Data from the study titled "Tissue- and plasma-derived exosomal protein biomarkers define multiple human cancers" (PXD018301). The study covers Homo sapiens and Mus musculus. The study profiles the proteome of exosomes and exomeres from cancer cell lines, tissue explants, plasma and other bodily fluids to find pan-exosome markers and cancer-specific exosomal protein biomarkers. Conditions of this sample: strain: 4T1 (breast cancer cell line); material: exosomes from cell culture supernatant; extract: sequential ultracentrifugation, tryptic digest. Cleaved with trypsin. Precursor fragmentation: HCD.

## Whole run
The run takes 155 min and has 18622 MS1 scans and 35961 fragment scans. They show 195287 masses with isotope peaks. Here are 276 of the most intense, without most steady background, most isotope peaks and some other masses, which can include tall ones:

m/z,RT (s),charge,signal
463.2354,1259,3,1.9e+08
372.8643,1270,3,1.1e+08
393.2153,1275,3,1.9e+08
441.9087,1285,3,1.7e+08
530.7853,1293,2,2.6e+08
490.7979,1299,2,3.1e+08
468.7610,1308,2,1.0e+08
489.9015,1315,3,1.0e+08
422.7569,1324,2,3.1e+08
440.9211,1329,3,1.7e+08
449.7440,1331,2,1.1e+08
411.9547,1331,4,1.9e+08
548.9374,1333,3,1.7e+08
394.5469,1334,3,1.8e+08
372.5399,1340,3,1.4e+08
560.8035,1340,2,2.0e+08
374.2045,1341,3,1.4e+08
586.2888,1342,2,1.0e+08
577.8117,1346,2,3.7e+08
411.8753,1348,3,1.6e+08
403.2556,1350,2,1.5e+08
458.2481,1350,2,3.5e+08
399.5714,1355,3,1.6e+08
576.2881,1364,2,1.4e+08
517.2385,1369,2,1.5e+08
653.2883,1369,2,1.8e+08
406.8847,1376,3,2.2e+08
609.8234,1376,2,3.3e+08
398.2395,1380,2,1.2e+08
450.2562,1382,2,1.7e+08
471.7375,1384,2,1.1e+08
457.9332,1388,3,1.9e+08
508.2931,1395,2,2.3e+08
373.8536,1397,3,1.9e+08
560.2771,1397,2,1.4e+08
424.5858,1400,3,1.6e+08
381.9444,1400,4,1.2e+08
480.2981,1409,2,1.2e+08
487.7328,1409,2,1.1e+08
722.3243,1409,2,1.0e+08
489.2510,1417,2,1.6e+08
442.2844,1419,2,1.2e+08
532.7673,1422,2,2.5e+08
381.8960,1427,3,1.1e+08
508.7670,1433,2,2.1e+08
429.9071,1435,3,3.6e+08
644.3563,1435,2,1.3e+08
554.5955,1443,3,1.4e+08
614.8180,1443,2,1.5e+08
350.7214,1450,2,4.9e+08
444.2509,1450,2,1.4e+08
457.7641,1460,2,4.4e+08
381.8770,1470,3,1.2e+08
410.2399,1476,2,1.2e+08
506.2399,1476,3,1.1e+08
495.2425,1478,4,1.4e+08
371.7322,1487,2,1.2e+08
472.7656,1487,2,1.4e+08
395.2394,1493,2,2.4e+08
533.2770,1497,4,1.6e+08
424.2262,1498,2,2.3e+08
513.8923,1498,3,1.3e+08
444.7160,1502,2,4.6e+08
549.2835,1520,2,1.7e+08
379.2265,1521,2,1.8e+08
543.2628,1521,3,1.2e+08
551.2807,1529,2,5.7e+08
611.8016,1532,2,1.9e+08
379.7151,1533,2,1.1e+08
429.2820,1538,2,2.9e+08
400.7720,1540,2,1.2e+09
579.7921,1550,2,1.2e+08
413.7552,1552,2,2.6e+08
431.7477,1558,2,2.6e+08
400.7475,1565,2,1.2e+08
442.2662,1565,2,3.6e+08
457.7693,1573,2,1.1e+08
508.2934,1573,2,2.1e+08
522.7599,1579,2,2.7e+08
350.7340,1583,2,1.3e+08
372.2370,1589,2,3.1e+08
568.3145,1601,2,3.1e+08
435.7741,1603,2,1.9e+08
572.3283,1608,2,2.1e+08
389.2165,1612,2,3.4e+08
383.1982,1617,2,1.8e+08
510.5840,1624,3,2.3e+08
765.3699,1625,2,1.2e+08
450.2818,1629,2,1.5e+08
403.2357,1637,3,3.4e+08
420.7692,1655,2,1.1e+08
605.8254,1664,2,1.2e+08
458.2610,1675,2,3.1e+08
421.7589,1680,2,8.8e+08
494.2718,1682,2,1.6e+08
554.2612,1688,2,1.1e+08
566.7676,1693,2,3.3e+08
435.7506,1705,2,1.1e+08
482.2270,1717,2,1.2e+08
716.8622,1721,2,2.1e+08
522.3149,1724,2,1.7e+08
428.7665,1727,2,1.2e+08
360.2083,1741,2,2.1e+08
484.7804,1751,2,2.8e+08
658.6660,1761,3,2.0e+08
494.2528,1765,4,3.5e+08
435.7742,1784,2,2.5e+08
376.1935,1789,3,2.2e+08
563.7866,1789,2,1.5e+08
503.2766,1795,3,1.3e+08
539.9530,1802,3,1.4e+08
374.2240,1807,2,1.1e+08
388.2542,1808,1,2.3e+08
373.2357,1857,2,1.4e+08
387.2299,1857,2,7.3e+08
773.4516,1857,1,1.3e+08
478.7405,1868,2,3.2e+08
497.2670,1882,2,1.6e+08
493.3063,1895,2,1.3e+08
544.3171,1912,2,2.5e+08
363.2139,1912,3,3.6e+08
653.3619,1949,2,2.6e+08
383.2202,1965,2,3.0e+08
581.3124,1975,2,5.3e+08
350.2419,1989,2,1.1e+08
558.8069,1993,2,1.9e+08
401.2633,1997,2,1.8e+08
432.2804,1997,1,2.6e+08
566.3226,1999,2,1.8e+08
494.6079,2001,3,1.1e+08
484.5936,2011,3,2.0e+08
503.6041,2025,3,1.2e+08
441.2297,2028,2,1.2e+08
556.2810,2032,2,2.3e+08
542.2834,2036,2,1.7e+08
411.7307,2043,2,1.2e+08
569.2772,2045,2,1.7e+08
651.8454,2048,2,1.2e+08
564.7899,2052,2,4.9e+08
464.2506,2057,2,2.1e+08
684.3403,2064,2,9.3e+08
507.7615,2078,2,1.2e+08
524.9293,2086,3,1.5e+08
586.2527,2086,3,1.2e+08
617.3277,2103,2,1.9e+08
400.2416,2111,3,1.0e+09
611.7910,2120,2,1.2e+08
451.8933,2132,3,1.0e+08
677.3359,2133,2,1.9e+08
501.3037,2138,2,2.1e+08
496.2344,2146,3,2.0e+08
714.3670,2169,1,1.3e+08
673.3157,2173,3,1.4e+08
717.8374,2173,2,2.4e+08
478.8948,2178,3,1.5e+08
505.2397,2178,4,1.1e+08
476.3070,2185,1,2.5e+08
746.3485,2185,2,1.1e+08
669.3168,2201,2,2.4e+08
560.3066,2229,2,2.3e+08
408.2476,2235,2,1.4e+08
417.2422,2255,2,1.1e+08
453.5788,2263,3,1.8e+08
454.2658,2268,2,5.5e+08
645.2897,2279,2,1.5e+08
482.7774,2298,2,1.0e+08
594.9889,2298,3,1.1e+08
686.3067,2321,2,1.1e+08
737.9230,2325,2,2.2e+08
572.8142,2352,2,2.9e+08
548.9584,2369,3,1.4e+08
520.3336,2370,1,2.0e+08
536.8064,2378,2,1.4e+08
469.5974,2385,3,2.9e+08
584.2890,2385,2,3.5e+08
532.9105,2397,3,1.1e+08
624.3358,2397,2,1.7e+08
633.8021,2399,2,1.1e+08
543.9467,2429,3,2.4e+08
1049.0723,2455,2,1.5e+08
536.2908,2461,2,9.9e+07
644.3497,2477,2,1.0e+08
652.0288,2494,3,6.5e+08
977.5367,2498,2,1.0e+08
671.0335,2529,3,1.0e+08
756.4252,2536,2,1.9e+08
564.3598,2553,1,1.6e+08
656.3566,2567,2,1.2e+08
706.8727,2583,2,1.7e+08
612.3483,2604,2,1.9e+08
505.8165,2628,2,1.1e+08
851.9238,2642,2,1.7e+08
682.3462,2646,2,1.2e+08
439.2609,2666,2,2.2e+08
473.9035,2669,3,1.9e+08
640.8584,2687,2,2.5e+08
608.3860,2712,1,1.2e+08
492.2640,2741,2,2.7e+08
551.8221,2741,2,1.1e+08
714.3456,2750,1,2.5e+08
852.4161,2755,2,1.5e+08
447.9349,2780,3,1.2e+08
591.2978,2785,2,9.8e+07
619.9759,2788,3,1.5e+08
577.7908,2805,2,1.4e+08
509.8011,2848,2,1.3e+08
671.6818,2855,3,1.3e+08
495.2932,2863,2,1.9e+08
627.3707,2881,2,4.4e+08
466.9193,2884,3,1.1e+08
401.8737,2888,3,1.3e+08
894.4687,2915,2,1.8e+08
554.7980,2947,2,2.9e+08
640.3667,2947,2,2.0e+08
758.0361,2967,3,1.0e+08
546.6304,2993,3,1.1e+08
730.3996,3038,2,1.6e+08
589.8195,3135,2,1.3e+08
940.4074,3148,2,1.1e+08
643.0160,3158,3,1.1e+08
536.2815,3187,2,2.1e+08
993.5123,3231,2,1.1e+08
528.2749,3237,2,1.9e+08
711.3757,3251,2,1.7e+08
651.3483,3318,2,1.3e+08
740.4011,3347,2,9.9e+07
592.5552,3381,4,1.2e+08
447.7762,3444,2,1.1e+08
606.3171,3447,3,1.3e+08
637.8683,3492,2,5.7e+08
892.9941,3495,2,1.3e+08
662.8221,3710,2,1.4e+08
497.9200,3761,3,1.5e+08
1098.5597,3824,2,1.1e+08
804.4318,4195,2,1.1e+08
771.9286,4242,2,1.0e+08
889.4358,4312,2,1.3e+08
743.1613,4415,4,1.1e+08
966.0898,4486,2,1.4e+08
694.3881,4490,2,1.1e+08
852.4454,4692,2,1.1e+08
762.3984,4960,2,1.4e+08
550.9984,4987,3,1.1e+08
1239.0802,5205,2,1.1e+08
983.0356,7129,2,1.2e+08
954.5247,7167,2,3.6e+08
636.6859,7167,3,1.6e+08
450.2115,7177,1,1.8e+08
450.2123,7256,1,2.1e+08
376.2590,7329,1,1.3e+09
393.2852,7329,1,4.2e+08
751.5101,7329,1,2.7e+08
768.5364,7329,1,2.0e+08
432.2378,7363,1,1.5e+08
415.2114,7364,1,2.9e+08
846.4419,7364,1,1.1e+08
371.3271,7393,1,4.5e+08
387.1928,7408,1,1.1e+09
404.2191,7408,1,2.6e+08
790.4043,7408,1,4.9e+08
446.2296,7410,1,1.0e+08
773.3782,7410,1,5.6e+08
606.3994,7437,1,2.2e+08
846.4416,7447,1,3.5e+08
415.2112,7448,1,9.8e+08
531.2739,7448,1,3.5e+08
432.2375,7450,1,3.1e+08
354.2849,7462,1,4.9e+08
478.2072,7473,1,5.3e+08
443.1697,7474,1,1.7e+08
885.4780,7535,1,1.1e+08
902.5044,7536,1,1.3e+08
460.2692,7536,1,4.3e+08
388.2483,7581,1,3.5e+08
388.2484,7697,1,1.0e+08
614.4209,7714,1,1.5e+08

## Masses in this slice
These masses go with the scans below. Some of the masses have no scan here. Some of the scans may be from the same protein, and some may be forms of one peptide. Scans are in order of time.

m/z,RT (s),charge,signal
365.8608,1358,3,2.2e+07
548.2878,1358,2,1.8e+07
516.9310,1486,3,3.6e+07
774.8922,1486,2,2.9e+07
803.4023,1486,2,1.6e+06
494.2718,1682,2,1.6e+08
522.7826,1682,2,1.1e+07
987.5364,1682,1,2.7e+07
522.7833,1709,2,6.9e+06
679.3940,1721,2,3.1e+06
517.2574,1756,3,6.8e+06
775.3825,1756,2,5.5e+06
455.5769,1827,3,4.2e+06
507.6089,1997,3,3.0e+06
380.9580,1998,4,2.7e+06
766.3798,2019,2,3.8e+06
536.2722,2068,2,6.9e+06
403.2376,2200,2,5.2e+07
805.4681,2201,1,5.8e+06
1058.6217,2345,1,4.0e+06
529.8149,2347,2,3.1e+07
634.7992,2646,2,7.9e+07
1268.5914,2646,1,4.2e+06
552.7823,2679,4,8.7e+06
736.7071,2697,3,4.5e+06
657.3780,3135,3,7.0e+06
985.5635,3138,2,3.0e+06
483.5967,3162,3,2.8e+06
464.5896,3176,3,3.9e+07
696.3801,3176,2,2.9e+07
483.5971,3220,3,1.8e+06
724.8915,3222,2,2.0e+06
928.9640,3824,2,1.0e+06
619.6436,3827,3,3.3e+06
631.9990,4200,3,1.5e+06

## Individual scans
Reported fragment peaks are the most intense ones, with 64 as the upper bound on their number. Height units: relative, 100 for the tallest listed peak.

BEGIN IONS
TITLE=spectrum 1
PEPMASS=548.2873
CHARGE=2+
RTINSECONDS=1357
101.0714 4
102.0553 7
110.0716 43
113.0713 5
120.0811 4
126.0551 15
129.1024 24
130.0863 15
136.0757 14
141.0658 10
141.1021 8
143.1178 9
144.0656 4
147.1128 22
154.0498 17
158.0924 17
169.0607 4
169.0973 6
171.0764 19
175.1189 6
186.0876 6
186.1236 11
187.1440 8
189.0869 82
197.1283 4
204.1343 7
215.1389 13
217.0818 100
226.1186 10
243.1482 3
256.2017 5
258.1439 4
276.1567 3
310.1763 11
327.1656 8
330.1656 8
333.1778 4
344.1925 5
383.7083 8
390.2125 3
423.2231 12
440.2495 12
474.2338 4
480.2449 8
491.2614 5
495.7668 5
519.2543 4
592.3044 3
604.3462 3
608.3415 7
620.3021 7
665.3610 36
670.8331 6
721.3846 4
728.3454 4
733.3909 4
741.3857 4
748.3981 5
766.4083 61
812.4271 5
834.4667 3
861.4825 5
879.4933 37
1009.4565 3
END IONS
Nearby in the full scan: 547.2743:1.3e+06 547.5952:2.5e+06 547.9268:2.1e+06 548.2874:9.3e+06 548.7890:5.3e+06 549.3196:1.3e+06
Rank 1: SELTGK[Carbamidomethyl]FEK
Confidence in the match: likely
Matched peaks: 147.1128 -> y1, 276.1567 -> y2, 423.2231 -> y3, 608.3415 -> y4, 665.3610 -> y5, 766.4083 -> y6, 383.7083 -> y6++, 879.4933 -> y7, 440.2495 -> y7++, 217.0818 -> b2, 330.1656 -> b3, 129.1024 -> y1-H2O, 130.0863 -> y1-NH3, 258.1439 -> y2-H2O, 748.3981 -> y6-H2O, 861.4825 -> y7-H2O, 495.7668 -> y8-H2O++, 189.0869 -> a2, 187.1440 -> internal LT-CO, 197.1283 -> internal LT-H2O, 215.1389 -> internal LT, 344.1925 -> internal TGK[Carbamidomethyl], 390.2125 -> internal GK[Carbamidomethyl]F, 491.2614 -> internal TGK[Carbamidomethyl]F, 519.2543 -> internal GK[Carbamidomethyl]FE, 102.0553 -> imm. E, 120.0811 -> imm. F

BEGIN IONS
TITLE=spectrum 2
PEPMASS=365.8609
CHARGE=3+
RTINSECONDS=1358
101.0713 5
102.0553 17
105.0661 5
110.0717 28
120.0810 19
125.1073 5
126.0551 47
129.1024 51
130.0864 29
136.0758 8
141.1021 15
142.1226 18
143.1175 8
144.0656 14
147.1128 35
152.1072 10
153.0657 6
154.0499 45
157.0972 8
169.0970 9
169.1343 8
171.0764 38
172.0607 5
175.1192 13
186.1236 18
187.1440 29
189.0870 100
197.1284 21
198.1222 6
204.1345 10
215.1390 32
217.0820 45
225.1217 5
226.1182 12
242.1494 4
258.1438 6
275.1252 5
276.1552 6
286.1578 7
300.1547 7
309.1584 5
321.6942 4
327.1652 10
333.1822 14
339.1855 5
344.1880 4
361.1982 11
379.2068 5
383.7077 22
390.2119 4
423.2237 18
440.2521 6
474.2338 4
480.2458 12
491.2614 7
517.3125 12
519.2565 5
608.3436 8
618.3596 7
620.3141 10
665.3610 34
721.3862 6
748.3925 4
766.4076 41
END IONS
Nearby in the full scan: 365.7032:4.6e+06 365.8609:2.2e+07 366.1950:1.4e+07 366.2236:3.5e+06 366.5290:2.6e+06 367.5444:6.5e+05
Rank 1: SELTGK[Carbamidomethyl]FEK
Confidence in the match: likely
Matched peaks: 147.1128 -> y1, 276.1552 -> y2, 423.2237 -> y3, 608.3436 -> y4, 665.3610 -> y5, 333.1822 -> y5++, 766.4076 -> y6, 383.7077 -> y6++, 440.2521 -> y7++, 217.0820 -> b2, 129.1024 -> y1-H2O, 130.0864 -> y1-NH3, 258.1438 -> y2-H2O, 748.3925 -> y6-H2O, 189.0870 -> a2, 390.2119 -> internal GK[Carbamidomethyl]F, 491.2614 -> internal TGK[Carbamidomethyl]F, 519.2565 -> internal GK[Carbamidomethyl]FE, 102.0553 -> imm. E, 120.0810 -> imm. F

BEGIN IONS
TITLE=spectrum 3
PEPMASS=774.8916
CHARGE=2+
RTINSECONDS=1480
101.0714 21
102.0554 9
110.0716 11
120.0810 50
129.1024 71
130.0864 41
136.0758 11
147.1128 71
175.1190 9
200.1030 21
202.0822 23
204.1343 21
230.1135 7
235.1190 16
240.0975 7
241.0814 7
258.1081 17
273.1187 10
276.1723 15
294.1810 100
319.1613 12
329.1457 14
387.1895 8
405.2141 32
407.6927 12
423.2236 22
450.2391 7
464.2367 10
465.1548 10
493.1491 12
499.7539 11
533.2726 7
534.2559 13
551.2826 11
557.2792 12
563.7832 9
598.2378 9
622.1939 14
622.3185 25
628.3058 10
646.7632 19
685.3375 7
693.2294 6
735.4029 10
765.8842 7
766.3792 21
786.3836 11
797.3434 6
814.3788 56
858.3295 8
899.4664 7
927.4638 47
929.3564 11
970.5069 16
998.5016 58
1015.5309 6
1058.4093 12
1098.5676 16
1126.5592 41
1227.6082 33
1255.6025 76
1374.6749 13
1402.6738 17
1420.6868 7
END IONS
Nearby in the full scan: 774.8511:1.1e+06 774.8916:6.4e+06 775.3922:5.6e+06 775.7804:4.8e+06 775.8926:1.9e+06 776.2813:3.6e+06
Rank 1: SNAQRQEIAQEFK
Confidence in the match: confident
Matched peaks: 147.1128 -> y1, 294.1810 -> y2, 423.2236 -> y3, 551.2826 -> y4, 622.3185 -> y5, 735.4029 -> y6, 202.0822 -> b2, 273.1187 -> b3, 557.2792 -> b5, 685.3375 -> b6, 814.3788 -> b7, 407.6927 -> b7++, 927.4638 -> b8, 464.2367 -> b8++, 998.5016 -> b9, 499.7539 -> b9++, 1126.5592 -> b10, 563.7832 -> b10++, 1255.6025 -> b11, 628.3058 -> b11++, 1402.6738 -> b12, 129.1024 -> y1-H2O, 130.0864 -> y1-NH3, 276.1723 -> y2-H2O, 405.2141 -> y3-H2O, 533.2726 -> y4-H2O, 534.2559 -> y4-NH3, 786.3836 -> a7, 899.4664 -> a8, 970.5069 -> a9, 1098.5676 -> a10, 1227.6082 -> a11, 1374.6749 -> a12, 765.8842 -> prec-H2O++, 766.3792 -> prec-NH3++, 200.1030 -> internal AQ, 230.1135 -> internal QE-CO, 240.0975 -> internal QE-H2O, 258.1081 -> internal QE, 329.1457 -> internal AQE, 101.0714 -> imm. Q, 102.0554 -> imm. E, 120.0810 -> imm. F

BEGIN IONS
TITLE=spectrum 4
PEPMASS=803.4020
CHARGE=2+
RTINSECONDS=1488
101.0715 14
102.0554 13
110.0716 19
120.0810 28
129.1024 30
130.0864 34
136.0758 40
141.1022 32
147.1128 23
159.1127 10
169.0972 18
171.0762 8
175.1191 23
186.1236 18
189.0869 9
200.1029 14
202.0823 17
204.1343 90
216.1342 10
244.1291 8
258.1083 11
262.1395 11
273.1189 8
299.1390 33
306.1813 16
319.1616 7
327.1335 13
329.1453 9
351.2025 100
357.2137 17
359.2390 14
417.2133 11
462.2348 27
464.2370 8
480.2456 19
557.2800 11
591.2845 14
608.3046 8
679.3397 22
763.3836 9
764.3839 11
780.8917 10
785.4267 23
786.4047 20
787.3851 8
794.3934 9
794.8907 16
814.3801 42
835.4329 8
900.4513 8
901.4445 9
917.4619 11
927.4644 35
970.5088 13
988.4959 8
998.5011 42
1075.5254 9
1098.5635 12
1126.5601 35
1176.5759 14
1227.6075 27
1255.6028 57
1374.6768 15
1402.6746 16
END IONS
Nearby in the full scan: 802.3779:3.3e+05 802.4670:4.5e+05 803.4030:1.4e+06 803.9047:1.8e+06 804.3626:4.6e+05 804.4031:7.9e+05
Rank 1: none found

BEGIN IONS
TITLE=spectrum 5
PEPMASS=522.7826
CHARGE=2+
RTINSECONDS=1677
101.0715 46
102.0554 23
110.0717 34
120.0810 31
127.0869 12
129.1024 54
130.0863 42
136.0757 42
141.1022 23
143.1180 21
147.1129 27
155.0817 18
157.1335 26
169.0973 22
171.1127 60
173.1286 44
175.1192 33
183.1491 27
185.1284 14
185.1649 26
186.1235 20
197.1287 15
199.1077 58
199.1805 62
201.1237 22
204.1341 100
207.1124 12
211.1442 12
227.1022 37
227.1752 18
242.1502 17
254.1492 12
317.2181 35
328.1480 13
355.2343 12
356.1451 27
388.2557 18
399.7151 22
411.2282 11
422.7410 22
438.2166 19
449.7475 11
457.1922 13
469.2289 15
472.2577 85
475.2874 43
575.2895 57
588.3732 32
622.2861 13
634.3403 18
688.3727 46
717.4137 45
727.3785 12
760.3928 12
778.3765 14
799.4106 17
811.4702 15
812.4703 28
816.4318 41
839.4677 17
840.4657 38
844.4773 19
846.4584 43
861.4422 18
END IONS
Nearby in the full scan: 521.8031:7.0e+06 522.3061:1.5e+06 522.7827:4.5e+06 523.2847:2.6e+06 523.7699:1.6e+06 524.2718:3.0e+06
Rank 1: unidentified

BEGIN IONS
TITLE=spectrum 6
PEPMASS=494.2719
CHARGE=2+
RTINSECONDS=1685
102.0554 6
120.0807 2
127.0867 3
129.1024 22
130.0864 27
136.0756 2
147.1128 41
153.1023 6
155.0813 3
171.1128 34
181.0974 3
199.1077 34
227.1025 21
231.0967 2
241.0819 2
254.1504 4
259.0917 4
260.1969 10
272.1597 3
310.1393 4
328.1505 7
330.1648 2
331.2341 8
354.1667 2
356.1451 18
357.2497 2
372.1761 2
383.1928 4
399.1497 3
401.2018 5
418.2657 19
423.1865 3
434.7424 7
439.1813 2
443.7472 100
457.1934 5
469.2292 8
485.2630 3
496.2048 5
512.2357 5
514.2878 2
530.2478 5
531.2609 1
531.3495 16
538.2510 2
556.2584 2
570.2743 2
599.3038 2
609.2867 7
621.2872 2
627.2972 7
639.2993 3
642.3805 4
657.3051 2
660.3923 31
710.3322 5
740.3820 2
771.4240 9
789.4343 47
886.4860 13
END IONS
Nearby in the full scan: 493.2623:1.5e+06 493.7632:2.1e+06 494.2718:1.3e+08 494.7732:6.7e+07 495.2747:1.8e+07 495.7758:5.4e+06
Rank 1: TPEELSAIK
Confidence in the match: confident
Matched peaks: 147.1128 -> y1, 260.1969 -> y2, 331.2341 -> y3, 418.2657 -> y4, 531.3495 -> y5, 660.3923 -> y6, 789.4343 -> y7, 886.4860 -> y8, 443.7472 -> y8++, 199.1077 -> b2, 328.1505 -> b3, 457.1934 -> b4, 570.2743 -> b5, 657.3051 -> b6, 129.1024 -> y1-H2O, 130.0864 -> y1-NH3, 642.3805 -> y6-H2O, 771.4240 -> y7-H2O, 434.7424 -> y8-H2O++, 181.0974 -> b2-H2O, 310.1393 -> b3-H2O, 439.1813 -> b4-H2O, 639.2993 -> b6-H2O, 710.3322 -> b7-H2O, 171.1128 -> a2, 485.2630 -> prec-H2O++, 227.1025 -> internal PE, 231.0967 -> internal EE-CO, 241.0819 -> internal EE-H2O, 254.1504 -> internal LSA-H2O, 259.0917 -> internal EE, 272.1597 -> internal LSA, 330.1648 -> internal ELS, 354.1667 -> internal EEL-H2O, 356.1451 -> internal PEE, 372.1761 -> internal EEL, 401.2018 -> internal ELSA, 469.2292 -> internal PEEL, 556.2584 -> internal PEELS, 627.2972 -> internal PEELSA, 102.0554 -> imm. E

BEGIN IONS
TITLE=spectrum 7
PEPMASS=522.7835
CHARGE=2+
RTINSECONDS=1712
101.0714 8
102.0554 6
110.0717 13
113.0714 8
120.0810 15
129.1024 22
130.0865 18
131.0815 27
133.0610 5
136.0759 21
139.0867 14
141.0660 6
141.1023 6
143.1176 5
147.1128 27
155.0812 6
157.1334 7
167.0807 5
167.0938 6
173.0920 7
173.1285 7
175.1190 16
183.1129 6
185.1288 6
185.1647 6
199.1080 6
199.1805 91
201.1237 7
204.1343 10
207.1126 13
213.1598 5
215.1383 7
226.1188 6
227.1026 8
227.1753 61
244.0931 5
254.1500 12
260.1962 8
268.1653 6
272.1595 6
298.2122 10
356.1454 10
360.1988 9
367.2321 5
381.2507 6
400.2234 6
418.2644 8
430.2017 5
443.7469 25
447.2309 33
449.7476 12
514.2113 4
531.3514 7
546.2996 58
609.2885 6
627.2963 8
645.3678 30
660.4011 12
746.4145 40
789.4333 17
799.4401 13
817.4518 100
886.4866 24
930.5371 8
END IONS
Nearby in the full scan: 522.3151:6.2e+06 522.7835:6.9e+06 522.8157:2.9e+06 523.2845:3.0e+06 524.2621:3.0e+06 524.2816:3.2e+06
Compared with scan 6, the neutral mass is about 57.02 Da heavier. Recurring here: scan 6's y1, y2, y4, y5, y7, y8 and y8++. Shifted by that mass: that scan's b4 to 514.2113, b5 to 627.2963.
Rank 1: [Carbamidomethyl]-TPEELSAIK
Confidence in the match: probable
Matched peaks: 147.1128 -> y1, 260.1962 -> y2, 418.2644 -> y4, 531.3514 -> y5, 789.4333 -> y7, 886.4866 -> y8, 443.7469 -> y8++, 514.2113 -> b4, 627.2963 -> b5, 129.1024 -> y1-H2O, 130.0865 -> y1-NH3, 201.1237 -> y4-NH3++, 609.2885 -> b5-H2O, 131.0815 -> a1, 254.1500 -> internal LSA-H2O, 272.1595 -> internal LSA, 356.1454 -> internal PEE, 102.0554 -> imm. E

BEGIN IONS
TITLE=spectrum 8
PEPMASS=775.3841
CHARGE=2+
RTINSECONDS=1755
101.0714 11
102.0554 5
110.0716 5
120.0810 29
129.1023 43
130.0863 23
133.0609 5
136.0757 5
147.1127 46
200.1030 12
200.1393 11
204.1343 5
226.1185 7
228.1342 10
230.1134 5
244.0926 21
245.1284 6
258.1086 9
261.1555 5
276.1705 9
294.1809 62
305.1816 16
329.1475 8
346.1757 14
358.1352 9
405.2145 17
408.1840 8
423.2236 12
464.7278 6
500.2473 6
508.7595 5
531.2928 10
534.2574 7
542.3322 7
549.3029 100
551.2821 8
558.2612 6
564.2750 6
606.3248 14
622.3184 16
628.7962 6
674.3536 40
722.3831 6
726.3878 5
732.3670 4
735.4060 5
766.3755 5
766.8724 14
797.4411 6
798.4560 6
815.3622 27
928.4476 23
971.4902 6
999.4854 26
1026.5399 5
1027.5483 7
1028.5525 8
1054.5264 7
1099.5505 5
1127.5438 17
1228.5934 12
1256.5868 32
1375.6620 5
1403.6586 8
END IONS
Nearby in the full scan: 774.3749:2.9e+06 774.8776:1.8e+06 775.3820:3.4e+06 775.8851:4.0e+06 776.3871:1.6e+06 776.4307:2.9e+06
Relative to scan 3, the neutral mass is about 0.98 Da heavier. The peaks in common include scan 3's y1, y2, y3, y4, y5 and y6. Moved by the same mass, divided by the ion's charge: scan 3's b5 to 558.2612, b7 to 815.3622, b7++ to 408.1840, b8 to 928.4476, b8++ to 464.7278.
Rank 1: SN[Deamidated]AQRQEIAQEFK
Confidence in the match: confident
Matched peaks: 147.1127 -> y1, 294.1809 -> y2, 423.2236 -> y3, 551.2821 -> y4, 622.3184 -> y5, 735.4060 -> y6, 674.3536 -> y11++, 558.2612 -> b5, 815.3622 -> b7, 408.1840 -> b7++, 928.4476 -> b8, 464.7278 -> b8++, 999.4854 -> b9, 500.2473 -> b9++, 1127.5438 -> b10, 564.2750 -> b10++, 1256.5868 -> b11, 628.7962 -> b11++, 1403.6586 -> b12, 129.1023 -> y1-H2O, 130.0863 -> y1-NH3, 276.1705 -> y2-H2O, 405.2145 -> y3-H2O, 534.2574 -> y4-NH3, 971.4902 -> a9, 1099.5505 -> a10, 1228.5934 -> a11, 1375.6620 -> a12, 766.3755 -> prec-H2O++, 766.8724 -> prec-NH3++, 200.1030 -> internal AQ, 230.1134 -> internal QE-CO, 258.1086 -> internal QE, 329.1475 -> internal AQE, 101.0714 -> imm. Q, 102.0554 -> imm. E, 120.0810 -> imm. F

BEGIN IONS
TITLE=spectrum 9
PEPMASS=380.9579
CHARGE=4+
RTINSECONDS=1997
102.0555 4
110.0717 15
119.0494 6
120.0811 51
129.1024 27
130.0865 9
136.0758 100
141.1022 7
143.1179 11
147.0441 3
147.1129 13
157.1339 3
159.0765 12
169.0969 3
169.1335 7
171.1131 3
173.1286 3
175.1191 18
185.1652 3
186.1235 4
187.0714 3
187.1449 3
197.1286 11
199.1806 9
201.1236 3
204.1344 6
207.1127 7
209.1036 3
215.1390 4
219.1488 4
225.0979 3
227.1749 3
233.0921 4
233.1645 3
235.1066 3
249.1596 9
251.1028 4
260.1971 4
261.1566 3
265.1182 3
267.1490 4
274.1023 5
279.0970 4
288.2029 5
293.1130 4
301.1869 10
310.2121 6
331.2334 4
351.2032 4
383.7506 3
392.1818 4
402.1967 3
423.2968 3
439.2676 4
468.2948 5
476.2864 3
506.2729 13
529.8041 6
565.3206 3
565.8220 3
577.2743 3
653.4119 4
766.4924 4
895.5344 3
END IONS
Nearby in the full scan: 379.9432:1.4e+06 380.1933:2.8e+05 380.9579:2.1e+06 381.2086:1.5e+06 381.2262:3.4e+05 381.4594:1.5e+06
Rank 1: LYDAYELK[Carbamidomethyl]HALK
Confidence in the match: probable
Matched peaks: 147.1129 -> y1, 260.1971 -> y2, 331.2334 -> y3, 468.2948 -> y4, 653.4119 -> y5, 766.4924 -> y6, 383.7506 -> y6++, 895.5344 -> y7, 529.8041 -> y8++, 565.3206 -> y9++, 392.1818 -> b3, 129.1024 -> y1-H2O, 130.0865 -> y1-NH3, 439.2676 -> y7-H2O++, 249.1596 -> a2, 102.0555 -> imm. E, 110.0717 -> imm. H, 136.0758 -> imm. Y, 565.8220 -> y9++ isotope

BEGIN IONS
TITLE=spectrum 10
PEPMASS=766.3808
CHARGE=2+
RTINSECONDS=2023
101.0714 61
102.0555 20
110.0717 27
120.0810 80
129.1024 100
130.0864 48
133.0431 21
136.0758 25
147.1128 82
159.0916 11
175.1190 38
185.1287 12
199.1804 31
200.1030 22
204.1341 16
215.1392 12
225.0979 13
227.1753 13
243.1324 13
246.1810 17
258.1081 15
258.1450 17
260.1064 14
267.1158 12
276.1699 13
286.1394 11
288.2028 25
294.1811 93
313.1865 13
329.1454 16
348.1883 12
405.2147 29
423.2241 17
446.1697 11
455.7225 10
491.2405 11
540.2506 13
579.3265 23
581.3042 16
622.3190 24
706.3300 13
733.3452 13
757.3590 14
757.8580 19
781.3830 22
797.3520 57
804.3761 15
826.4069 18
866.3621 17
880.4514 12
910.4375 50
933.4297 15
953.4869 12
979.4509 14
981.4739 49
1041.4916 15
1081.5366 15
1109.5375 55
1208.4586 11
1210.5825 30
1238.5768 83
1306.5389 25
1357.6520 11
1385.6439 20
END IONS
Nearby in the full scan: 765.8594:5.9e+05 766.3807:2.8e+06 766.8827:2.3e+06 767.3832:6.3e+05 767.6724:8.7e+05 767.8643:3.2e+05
Against scan 3, the neutral mass is about 17.02 Da lighter. Recurring here: that scan's y1, y2, y3 and y5. Moved by the same mass, divided by the ion's charge: scan 3's b5 to 540.2506, b7 to 797.3520, b8 to 910.4375, b8++ to 455.7225, b9 to 981.4739.
Rank 1: SN[Ammonia-loss]AQRQEIAQEFK
Confidence in the match: possible
Next best: SNAQ[Ammonia-loss]RQEIAQEFK, unlikely
The doubt is over which residue is modified.
Matched peaks for the leading candidate: 147.1128 -> y1, 294.1811 -> y2, 423.2241 -> y3, 622.3190 -> y5, 540.2506 -> b5, 797.3520 -> b7, 910.4375 -> b8, 455.7225 -> b8++, 981.4739 -> b9, 491.2405 -> b9++, 1109.5375 -> b10, 1238.5768 -> b11, 1385.6439 -> b12, 129.1024 -> y1-H2O, 130.0864 -> y1-NH3, 276.1699 -> y2-H2O, 405.2147 -> y3-H2O, 1081.5366 -> a10, 1210.5825 -> a11, 1357.6520 -> a12, 757.8580 -> prec-NH3++, 185.1287 -> internal IA, 200.1030 -> internal AQ, 215.1392 -> internal EI-CO, 243.1324 -> internal EI, 258.1081 -> internal QE, 313.1865 -> internal IAQ, 329.1454 -> internal AQE, 101.0714 -> imm. Q, 102.0555 -> imm. E, 120.0810 -> imm. F

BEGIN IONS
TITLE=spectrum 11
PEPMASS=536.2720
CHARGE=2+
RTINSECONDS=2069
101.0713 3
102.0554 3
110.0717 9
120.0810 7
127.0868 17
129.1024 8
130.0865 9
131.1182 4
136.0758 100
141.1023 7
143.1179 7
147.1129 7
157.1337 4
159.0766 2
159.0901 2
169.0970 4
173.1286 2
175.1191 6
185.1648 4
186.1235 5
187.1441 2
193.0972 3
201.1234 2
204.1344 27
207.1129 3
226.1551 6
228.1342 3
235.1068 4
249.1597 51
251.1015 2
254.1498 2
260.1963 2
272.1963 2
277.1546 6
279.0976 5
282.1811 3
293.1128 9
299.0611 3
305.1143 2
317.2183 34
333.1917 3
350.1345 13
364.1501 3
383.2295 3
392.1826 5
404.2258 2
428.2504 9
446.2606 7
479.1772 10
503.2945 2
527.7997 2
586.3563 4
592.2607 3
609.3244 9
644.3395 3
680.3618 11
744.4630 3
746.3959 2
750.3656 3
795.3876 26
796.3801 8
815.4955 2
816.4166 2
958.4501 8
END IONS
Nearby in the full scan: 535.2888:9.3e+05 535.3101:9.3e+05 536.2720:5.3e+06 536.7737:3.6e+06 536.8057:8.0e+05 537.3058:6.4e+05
Against scan 9, this peptide measures about 449.27 Da lighter. Shared peaks include scan 9's b3, y1 and y2. Shifted by that mass: that scan's y7 to 446.2606 (y3 here).
Rank 1: LYDAYE[Carbamidomethyl]LK
Confidence in the match: possible
Next best: LYDAYELK[Carbamidomethyl], unlikely
The doubt is over which residue is modified.
Matched peaks for the leading candidate: 147.1129 -> y1, 260.1963 -> y2, 446.2606 -> y3, 609.3244 -> y4, 680.3618 -> y5, 795.3876 -> y6, 958.4501 -> y7, 277.1546 -> b2, 392.1826 -> b3, 129.1024 -> y1-H2O, 130.0865 -> y1-NH3, 428.2504 -> y3-H2O, 249.1597 -> a2, 207.1129 -> internal AY-CO, 235.1068 -> internal AY, 251.1015 -> internal YD-CO, 279.0976 -> internal YD, 350.1345 -> internal YE[Carbamidomethyl], 136.0758 -> imm. Y

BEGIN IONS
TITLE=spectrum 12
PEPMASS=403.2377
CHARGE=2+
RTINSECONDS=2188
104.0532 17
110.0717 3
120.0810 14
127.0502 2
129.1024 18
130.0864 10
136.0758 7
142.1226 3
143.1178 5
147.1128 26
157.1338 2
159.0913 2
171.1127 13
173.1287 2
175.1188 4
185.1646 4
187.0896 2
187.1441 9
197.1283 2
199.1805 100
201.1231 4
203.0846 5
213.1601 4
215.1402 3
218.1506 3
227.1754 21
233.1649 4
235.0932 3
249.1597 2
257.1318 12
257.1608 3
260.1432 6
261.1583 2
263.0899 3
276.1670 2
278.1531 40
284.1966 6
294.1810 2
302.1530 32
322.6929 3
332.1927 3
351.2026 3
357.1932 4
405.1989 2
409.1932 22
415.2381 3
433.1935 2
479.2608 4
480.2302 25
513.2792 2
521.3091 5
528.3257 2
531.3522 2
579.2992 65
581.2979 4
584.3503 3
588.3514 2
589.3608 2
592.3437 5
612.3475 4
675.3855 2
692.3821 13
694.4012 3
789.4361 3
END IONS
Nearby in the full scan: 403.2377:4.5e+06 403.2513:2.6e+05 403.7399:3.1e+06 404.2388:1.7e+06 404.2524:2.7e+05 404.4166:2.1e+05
Rank 1: LIVAMMK
Confidence in the match: confident
Matched peaks: 147.1128 -> y1, 278.1531 -> y2, 409.1932 -> y3, 480.2302 -> y4, 579.2992 -> y5, 692.3821 -> y6, 227.1754 -> b2, 528.3257 -> b5, 129.1024 -> y1-H2O, 130.0864 -> y1-NH3, 260.1432 -> y2-H2O, 199.1805 -> a2, 143.1178 -> internal VA-CO, 171.1127 -> internal VA, 185.1646 -> internal IV-CO, 203.0846 -> internal AM, 213.1601 -> internal IV, 235.0932 -> internal MM-CO, 263.0899 -> internal MM, 284.1966 -> internal IVA, 302.1530 -> internal VAM, 415.2381 -> internal IVAM, 433.1935 -> internal VAMM, 104.0532 -> imm. M

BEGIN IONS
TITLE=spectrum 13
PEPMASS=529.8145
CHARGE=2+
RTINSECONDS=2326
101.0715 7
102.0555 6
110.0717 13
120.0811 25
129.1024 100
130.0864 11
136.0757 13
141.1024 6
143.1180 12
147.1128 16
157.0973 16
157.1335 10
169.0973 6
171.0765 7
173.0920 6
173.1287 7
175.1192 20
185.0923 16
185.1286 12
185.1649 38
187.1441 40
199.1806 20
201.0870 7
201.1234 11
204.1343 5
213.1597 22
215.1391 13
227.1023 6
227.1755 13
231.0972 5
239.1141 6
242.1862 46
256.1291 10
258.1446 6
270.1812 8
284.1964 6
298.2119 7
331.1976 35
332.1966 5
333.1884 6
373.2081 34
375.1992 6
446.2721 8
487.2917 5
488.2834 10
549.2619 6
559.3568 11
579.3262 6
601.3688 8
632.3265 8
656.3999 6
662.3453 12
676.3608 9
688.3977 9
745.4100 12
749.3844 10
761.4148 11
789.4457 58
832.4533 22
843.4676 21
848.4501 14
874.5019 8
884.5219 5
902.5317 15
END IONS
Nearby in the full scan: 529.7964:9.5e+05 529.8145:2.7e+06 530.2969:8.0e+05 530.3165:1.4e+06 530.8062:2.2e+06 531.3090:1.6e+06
Rank 1: [Carbamidomethyl]-VLTEIIASR
Confidence in the match: probable
Matched peaks: 175.1192 -> y1, 333.1884 -> y3, 446.2721 -> y4, 559.3568 -> y5, 688.3977 -> y6, 789.4457 -> y7, 902.5317 -> y8, 157.0973 -> b1, 270.1812 -> b2, 129.1024 -> a1, 242.1862 -> a2, 298.2119 -> internal IIA, 102.0555 -> imm. E

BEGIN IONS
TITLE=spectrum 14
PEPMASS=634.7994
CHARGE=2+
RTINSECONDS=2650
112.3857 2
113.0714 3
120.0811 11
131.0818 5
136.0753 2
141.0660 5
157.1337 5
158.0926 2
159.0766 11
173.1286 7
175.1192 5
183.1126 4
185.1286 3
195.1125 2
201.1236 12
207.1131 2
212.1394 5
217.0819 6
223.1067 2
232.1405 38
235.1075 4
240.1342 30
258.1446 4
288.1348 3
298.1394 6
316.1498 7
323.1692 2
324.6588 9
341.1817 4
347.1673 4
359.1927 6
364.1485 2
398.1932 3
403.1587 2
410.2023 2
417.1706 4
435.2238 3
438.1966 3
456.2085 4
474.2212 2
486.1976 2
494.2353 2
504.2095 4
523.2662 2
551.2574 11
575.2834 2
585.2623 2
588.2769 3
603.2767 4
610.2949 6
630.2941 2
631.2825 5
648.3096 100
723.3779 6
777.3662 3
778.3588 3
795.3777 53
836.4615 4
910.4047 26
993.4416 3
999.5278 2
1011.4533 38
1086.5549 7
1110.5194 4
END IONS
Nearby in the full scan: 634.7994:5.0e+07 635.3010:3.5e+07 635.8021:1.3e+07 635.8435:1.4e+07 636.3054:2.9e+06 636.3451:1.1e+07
Rank 1: GTVTDFPGFDGR
Confidence in the match: confident
Matched peaks: 175.1192 -> y1, 232.1405 -> y2, 347.1673 -> y3, 494.2353 -> y4, 551.2574 -> y5, 648.3096 -> y6, 324.6588 -> y6++, 795.3777 -> y7, 398.1932 -> y7++, 910.4047 -> y8, 1011.4533 -> y9, 1110.5194 -> y10, 159.0766 -> b2, 258.1446 -> b3, 359.1927 -> b4, 474.2212 -> b5, 158.0926 -> y1-NH3, 630.2941 -> y6-H2O, 631.2825 -> y6-NH3, 777.3662 -> y7-H2O, 778.3588 -> y7-NH3, 993.4416 -> y9-H2O, 141.0660 -> b2-H2O, 240.1342 -> b3-H2O, 341.1817 -> b4-H2O, 456.2085 -> b5-H2O, 603.2767 -> b6-H2O, 131.0818 -> a2, 173.1286 -> internal TV-CO, 183.1126 -> internal TV-H2O, 201.1236 -> internal TV, 217.0819 -> internal TD, 298.1394 -> internal VTD-H2O, 316.1498 -> internal VTD, 364.1485 -> internal TDF, 120.0811 -> imm. F

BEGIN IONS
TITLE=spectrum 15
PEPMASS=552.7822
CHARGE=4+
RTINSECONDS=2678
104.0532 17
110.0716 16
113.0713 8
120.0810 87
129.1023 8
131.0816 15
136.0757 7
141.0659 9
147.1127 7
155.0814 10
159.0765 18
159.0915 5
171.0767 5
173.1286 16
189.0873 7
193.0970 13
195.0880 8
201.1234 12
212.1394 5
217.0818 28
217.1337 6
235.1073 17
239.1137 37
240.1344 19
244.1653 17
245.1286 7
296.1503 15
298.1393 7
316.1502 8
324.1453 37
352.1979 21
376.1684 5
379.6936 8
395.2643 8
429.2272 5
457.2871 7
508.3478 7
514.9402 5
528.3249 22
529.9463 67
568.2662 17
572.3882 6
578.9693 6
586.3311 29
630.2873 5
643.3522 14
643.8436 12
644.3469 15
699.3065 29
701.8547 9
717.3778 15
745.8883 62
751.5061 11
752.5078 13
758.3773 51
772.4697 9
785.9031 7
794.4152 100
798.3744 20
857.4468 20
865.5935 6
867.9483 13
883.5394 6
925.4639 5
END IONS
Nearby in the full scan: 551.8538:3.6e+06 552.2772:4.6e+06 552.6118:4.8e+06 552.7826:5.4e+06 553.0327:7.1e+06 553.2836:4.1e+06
Rank 1: GTVTDFPGFDGRADAE[Carbamidomethyl]VLRK
Confidence in the match: unlikely
Matched peaks: 147.1127 -> y1, 772.4697 -> y6, 586.3311 -> y10++, 643.8436 -> y11++, 717.3778 -> y12++, 745.8883 -> y13++, 794.4152 -> y14++, 529.9463 -> y14+++, 867.9483 -> y15++, 578.9693 -> y15+++, 925.4639 -> y16++, 159.0765 -> b2, 129.1023 -> y1-H2O, 785.9031 -> y14-NH3++, 141.0659 -> b2-H2O, 240.1344 -> b3-H2O, 131.0816 -> a2, 155.0814 -> internal PG, 173.1286 -> internal TV-CO, 189.0873 -> internal TD-CO, 201.1234 -> internal TV, 217.0818 -> internal TD, 217.1337 -> internal FP-CO, 245.1286 -> internal FP, 298.1393 -> internal VTD-H2O, 316.1502 -> internal VTD, 120.0810 -> imm. F, 644.3469 -> y11++ isotope

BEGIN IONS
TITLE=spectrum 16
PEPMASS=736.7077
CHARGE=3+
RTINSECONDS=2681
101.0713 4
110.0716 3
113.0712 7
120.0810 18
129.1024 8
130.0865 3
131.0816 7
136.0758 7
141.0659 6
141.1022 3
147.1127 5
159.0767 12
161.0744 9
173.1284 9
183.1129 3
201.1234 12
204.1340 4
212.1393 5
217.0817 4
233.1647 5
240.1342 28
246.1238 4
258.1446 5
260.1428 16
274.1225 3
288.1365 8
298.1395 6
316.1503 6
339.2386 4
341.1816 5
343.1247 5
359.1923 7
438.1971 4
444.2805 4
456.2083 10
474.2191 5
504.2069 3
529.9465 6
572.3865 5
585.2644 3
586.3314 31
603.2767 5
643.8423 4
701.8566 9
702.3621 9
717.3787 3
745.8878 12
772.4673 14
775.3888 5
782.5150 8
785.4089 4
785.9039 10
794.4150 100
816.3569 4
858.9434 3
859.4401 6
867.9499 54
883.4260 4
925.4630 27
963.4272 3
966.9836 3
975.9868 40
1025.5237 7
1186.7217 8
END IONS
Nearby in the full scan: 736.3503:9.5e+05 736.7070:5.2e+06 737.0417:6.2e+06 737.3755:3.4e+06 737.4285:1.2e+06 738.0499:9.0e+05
Rank 1: GTVTDFPGFDGRADAE[Carbamidomethyl]VLRK
Confidence in the match: unlikely
Next best: GTVTDFPGFDGRADAEVLRK[Carbamidomethyl], unlikely
The doubt is over which residue is modified.
Matched peaks for the leading candidate: 147.1127 -> y1, 772.4673 -> y6, 586.3314 -> y10++, 643.8423 -> y11++, 717.3787 -> y12++, 745.8878 -> y13++, 794.4150 -> y14++, 867.9499 -> y15++, 925.4630 -> y16++, 975.9868 -> y17++, 1025.5237 -> y18++, 159.0767 -> b2, 258.1446 -> b3, 359.1923 -> b4, 474.2191 -> b5, 129.1024 -> y1-H2O, 130.0865 -> y1-NH3, 785.4089 -> y14-H2O++, 785.9039 -> y14-NH3++, 858.9434 -> y15-H2O++, 859.4401 -> y15-NH3++, 966.9836 -> y17-H2O++, 141.0659 -> b2-H2O, 240.1342 -> b3-H2O, 341.1816 -> b4-H2O, 456.2083 -> b5-H2O, 603.2767 -> b6-H2O, 131.0816 -> a2, 173.1284 -> internal TV-CO, 183.1129 -> internal TV-H2O, 201.1234 -> internal TV, 217.0817 -> internal TD, 298.1395 -> internal VTD-H2O, 316.1503 -> internal VTD, 120.0810 -> imm. F

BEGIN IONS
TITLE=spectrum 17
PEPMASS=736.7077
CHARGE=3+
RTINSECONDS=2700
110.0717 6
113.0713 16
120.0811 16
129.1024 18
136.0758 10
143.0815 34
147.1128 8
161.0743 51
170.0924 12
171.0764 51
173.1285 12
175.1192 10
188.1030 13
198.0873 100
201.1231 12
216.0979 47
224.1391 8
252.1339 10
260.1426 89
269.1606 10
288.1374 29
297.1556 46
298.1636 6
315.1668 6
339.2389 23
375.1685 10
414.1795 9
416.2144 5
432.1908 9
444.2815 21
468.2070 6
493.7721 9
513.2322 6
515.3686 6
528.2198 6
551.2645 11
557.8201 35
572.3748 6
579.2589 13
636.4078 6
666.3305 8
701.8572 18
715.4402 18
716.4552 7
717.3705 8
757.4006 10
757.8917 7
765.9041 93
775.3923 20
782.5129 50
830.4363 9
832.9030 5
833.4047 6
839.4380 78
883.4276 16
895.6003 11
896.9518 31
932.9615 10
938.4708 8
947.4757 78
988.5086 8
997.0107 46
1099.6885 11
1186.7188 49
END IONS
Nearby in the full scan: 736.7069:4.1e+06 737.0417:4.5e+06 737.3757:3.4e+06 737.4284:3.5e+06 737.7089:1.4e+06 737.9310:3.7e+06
Rank 1: [Carbamidomethyl]-GTVTDFPGFDGRADAEVLRK
Confidence in the match: likely
Matched peaks: 147.1128 -> y1, 515.3686 -> y4, 715.4402 -> y6, 557.8201 -> y10++, 765.9041 -> y14++, 839.4380 -> y15++, 896.9518 -> y16++, 947.4757 -> y17++, 997.0107 -> y18++, 216.0979 -> b2, 315.1668 -> b3, 416.2144 -> b4, 129.1024 -> y1-H2O, 830.4363 -> y15-H2O++, 938.4708 -> y17-H2O++, 198.0873 -> b2-H2O, 297.1556 -> b3-H2O, 513.2322 -> b5-H2O, 188.1030 -> a2, 173.1285 -> internal TV-CO, 201.1231 -> internal TV, 120.0811 -> imm. F

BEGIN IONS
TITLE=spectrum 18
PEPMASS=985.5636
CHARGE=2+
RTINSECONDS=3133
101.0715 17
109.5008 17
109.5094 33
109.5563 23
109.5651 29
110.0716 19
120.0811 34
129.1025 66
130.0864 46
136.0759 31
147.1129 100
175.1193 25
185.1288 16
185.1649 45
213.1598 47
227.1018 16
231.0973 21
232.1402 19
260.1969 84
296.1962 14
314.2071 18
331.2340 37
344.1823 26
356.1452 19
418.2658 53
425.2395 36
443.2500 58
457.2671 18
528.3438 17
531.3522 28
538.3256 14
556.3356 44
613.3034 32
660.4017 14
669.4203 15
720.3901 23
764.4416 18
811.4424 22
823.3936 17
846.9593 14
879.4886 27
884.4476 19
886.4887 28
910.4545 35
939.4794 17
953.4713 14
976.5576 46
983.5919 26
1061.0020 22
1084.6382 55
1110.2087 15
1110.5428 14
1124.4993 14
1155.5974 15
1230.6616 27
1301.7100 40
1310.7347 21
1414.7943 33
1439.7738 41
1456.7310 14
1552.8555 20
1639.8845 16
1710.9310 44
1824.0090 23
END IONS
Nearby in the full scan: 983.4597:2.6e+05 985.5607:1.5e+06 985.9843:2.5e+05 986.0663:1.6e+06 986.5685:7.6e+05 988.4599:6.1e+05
Against scan 7, this peptide measures about 925.56 Da heavier. The peaks in common include scan 7's y1, y2, y4, y5 and y8. Shifted by that mass: that scan's b4 to 1439.7738 (b13 here), b5 to 1552.8555 (b14 here).
Rank 1: VLTEIIASRTPEELSAIK
Confidence in the match: confident
Matched peaks: 147.1129 -> y1, 260.1969 -> y2, 331.2340 -> y3, 418.2658 -> y4, 531.3522 -> y5, 660.4017 -> y6, 886.4887 -> y8, 1230.6616 -> y11, 1301.7100 -> y12, 1414.7943 -> y13, 764.4416 -> y14++, 879.4886 -> y16++, 213.1598 -> b2, 314.2071 -> b3, 443.2500 -> b4, 556.3356 -> b5, 669.4203 -> b6, 983.5919 -> b9, 1084.6382 -> b10, 1310.7347 -> b12, 1439.7738 -> b13, 720.3901 -> b13++, 1552.8555 -> b14, 1639.8845 -> b15, 1710.9310 -> b16, 1824.0090 -> b17, 129.1025 -> y1-H2O, 130.0864 -> y1-NH3, 296.1962 -> b3-H2O, 425.2395 -> b4-H2O, 538.3256 -> b5-H2O, 811.4424 -> b15-H2O++, 846.9593 -> b16-H2O++, 185.1649 -> a2, 976.5576 -> prec-H2O++, 185.1288 -> internal IA, 227.1018 -> internal PE, 231.0973 -> internal TE, 344.1823 -> internal LTE, 356.1452 -> internal PEE, 457.2671 -> internal LTEI

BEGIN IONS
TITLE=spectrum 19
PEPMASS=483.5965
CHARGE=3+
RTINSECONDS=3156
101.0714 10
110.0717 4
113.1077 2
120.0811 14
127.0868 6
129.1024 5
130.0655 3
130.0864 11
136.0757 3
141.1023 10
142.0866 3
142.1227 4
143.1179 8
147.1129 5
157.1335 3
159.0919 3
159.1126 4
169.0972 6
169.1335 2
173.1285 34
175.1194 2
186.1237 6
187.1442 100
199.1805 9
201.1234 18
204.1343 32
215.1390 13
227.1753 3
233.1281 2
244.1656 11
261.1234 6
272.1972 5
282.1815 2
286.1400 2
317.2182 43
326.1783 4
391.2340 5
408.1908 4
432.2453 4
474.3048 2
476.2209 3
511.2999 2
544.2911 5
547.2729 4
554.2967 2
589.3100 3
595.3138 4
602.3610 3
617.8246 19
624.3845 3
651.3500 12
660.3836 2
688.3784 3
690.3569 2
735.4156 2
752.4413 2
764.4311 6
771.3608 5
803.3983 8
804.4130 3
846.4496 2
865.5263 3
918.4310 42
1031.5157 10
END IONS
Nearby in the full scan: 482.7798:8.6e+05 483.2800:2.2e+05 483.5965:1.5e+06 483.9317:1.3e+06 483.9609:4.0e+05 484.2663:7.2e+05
Rank 1: not identified

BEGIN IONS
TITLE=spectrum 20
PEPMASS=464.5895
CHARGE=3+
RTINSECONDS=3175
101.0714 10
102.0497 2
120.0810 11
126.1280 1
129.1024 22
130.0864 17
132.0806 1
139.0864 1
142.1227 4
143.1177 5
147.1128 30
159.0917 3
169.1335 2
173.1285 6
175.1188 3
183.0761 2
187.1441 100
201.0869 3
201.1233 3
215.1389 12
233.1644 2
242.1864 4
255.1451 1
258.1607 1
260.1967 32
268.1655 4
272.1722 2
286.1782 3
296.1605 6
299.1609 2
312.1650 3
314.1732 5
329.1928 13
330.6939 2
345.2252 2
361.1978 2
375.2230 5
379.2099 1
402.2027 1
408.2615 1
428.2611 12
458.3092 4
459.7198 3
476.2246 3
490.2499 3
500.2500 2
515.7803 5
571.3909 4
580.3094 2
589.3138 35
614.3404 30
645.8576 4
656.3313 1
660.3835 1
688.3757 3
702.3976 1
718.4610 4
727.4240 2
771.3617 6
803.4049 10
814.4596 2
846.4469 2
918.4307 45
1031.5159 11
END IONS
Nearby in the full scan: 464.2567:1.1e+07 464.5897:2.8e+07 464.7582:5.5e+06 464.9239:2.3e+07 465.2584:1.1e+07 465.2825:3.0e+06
Rank 1: TLFGRDLVDDLK
Confidence in the match: confident
Matched peaks: 147.1128 -> y1, 260.1967 -> y2, 375.2230 -> y3, 490.2499 -> y4, 589.3138 -> y5, 702.3976 -> y6, 515.7803 -> y9++, 645.8576 -> y11++, 215.1389 -> b2, 129.1024 -> y1-H2O, 130.0864 -> y1-NH3, 242.1864 -> y2-H2O, 580.3094 -> y10-H2O++, 187.1441 -> a2, 361.1978 -> internal FGR, 476.2246 -> internal FGRD, 120.0810 -> imm. F

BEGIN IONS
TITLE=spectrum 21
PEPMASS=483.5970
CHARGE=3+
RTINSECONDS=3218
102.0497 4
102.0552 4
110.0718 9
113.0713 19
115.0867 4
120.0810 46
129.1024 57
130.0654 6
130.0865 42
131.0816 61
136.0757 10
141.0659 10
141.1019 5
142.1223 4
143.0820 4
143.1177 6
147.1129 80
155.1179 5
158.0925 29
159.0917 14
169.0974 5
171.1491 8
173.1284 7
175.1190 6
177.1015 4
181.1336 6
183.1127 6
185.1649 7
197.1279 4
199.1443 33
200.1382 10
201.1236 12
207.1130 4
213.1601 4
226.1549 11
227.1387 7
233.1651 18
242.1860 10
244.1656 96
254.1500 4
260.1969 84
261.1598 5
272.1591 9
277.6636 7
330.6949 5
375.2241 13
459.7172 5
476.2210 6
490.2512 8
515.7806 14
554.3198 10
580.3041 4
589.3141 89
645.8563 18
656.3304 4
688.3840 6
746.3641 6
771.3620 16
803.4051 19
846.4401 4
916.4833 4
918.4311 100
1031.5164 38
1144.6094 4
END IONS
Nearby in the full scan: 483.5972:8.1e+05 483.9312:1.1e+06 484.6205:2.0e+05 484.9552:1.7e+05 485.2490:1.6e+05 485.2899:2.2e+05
Against scan 20, this peptide measures about 57.02 Da heavier. Shared peaks include that scan's y1, y2, y3, y4, y5, y9++ and y11++. Shifted by that mass: scan 20's b2 to 272.1591.
Rank 1: [Carbamidomethyl]-TLFGRDLVDDLK
Confidence in the match: probable
Matched peaks: 147.1129 -> y1, 260.1969 -> y2, 375.2241 -> y3, 490.2512 -> y4, 589.3141 -> y5, 515.7806 -> y9++, 645.8563 -> y11++, 272.1591 -> b2, 129.1024 -> y1-H2O, 130.0865 -> y1-NH3, 242.1860 -> y2-H2O, 580.3041 -> y10-H2O++, 254.1500 -> b2-H2O, 131.0816 -> a1, 244.1656 -> a2, 185.1649 -> internal LV-CO, 213.1601 -> internal LV, 233.1651 -> internal LF-CO, 261.1598 -> internal LF, 120.0810 -> imm. F

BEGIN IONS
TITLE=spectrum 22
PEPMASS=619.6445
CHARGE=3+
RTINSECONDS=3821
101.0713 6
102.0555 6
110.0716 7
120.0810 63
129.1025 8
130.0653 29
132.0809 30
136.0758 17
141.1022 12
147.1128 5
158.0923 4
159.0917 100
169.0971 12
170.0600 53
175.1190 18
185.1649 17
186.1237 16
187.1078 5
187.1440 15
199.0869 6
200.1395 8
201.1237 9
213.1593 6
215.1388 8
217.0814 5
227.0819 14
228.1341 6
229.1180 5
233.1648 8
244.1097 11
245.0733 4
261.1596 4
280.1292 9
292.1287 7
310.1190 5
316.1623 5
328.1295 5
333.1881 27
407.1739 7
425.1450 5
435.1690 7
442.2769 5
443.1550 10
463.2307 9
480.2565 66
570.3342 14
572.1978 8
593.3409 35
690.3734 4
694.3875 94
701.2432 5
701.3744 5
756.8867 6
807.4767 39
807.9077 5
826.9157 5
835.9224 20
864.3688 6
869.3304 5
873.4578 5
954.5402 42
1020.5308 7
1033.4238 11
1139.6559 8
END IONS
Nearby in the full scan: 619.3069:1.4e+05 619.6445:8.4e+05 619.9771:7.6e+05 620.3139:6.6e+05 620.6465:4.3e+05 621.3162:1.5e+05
Rank 1: WGTDEEK[Carbamidomethyl]FITIFGTR
Confidence in the match: probable
Matched peaks: 175.1190 -> y1, 333.1881 -> y3, 480.2565 -> y4, 593.3409 -> y5, 694.3875 -> y6, 807.4767 -> y7, 954.5402 -> y8, 1139.6559 -> y9, 570.3342 -> y9++, 756.8867 -> y12++, 835.9224 -> y14++, 244.1097 -> b2, 158.0923 -> y1-NH3, 316.1623 -> y3-NH3, 463.2307 -> y4-NH3, 690.3734 -> y11-H2O++, 826.9157 -> y14-H2O++, 1033.4238 -> b8-NH3, 187.1440 -> internal IT-CO, 215.1388 -> internal IT, 217.0814 -> internal TD, 233.1648 -> internal FI-CO, 261.1596 -> internal FI, 102.0555 -> imm. E, 120.0810 -> imm. F, 159.0917 -> imm. W

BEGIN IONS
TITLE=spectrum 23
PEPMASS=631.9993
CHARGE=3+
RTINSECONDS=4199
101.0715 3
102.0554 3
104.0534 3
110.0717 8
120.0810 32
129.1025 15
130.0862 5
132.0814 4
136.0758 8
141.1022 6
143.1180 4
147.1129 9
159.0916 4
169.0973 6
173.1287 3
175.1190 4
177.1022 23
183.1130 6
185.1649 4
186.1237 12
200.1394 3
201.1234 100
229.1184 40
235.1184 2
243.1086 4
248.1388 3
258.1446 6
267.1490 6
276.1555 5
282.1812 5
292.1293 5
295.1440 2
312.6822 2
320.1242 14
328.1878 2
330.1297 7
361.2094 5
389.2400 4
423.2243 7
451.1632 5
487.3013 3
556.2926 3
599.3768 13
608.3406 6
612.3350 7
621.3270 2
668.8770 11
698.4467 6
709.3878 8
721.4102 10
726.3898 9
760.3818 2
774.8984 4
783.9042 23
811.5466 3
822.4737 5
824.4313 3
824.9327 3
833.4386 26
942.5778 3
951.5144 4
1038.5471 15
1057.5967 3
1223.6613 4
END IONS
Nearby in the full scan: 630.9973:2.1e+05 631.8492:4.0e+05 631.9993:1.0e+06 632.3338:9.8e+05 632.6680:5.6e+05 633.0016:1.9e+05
Rank 1: DLVDDLK[Carbamidomethyl]SELTGKFEK
Confidence in the match: probable
Matched peaks: 147.1129 -> y1, 276.1555 -> y2, 423.2243 -> y3, 608.3406 -> y5, 709.3878 -> y6, 822.4737 -> y7, 951.5144 -> y8, 1038.5471 -> y9, 1223.6613 -> y10, 612.3350 -> y10++, 668.8770 -> y11++, 726.3898 -> y12++, 783.9042 -> y13++, 833.4386 -> y14++, 229.1184 -> b2, 328.1878 -> b3, 129.1025 -> y1-H2O, 130.0862 -> y1-NH3, 258.1446 -> y2-H2O, 774.8984 -> y13-H2O++, 824.4313 -> y14-H2O++, 824.9327 -> y14-NH3++, 201.1234 -> a2, 186.1237 -> internal GK, 330.1297 -> internal VDD, 102.0554 -> imm. E, 120.0810 -> imm. F

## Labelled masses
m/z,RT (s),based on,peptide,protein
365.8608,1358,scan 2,SELTGK[Carbamidomethyl]FEK (uncertain),"Anxa5, if the peptide is right"
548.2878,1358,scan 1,SELTGK[Carbamidomethyl]FEK (uncertain),"Anxa5, if the peptide is right"
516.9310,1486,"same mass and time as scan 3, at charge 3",SNAQRQEIAQEFK,Anxa5
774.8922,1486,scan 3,SNAQRQEIAQEFK,Anxa5
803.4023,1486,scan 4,not assigned,-
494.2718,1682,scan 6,TPEELSAIK,Anxa5
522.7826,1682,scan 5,not assigned,-
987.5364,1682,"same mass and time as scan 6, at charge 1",TPEELSAIK,Anxa5
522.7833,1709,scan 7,[Carbamidomethyl]-TPEELSAIK,Anxa5
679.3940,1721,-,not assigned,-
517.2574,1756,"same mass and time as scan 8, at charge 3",SN[Deamidated]AQRQEIAQEFK,Anxa5
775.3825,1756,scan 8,SN[Deamidated]AQRQEIAQEFK,Anxa5
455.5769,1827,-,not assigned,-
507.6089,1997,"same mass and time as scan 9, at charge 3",LYDAYELK[Carbamidomethyl]HALK,Anxa5
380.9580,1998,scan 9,LYDAYELK[Carbamidomethyl]HALK,Anxa5
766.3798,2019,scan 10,SN[Ammonia-loss]AQRQEIAQEFK (uncertain),"Anxa5, if the peptide is right"
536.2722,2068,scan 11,LYDAYE[Carbamidomethyl]LK (uncertain),"Anxa5, if the peptide is right"
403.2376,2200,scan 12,LIVAMMK,Anxa5
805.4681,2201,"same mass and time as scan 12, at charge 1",LIVAMMK,Anxa5
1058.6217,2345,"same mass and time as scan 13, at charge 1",[Carbamidomethyl]-VLTEIIASR,Anxa5
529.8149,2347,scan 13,[Carbamidomethyl]-VLTEIIASR,Anxa5
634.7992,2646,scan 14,GTVTDFPGFDGR,Anxa5
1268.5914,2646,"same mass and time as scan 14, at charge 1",GTVTDFPGFDGR,Anxa5
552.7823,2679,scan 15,GTVTDFPGFDGRADAE[Carbamidomethyl]VLRK (only a guess),"Anxa5, if the peptide is right"
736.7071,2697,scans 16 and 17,[Carbamidomethyl]-GTVTDFPGFDGRADAEVLRK (uncertain),"Anxa5, if the peptide is right"
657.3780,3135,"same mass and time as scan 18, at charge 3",VLTEIIASRTPEELSAIK,Anxa5
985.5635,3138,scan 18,VLTEIIASRTPEELSAIK,Anxa5
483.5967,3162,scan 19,not assigned,-
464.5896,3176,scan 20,TLFGRDLVDDLK,Anxa5
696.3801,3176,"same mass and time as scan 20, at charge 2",TLFGRDLVDDLK,Anxa5
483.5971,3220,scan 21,[Carbamidomethyl]-TLFGRDLVDDLK,Anxa5
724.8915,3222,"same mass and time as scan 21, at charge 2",[Carbamidomethyl]-TLFGRDLVDDLK,Anxa5
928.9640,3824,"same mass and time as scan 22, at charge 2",WGTDEEK[Carbamidomethyl]FITIFGTR,Anxa5
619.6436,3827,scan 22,WGTDEEK[Carbamidomethyl]FITIFGTR,Anxa5
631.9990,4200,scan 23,DLVDDLK[Carbamidomethyl]SELTGKFEK,Anxa5

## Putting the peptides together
- Scans 3, 6, 7, 8, 9, 12, 13, 14, 18, 20, 21, 22 and 23: 10 peptides of Annexin A5 (Anxa5, P48036). These scans cover residues 5-16, 44-84, 88-99, 107-124 and 185-199 of its 319 residues. Scans 1, 2, 10, 11, 15, 16 and 17 may belong here too.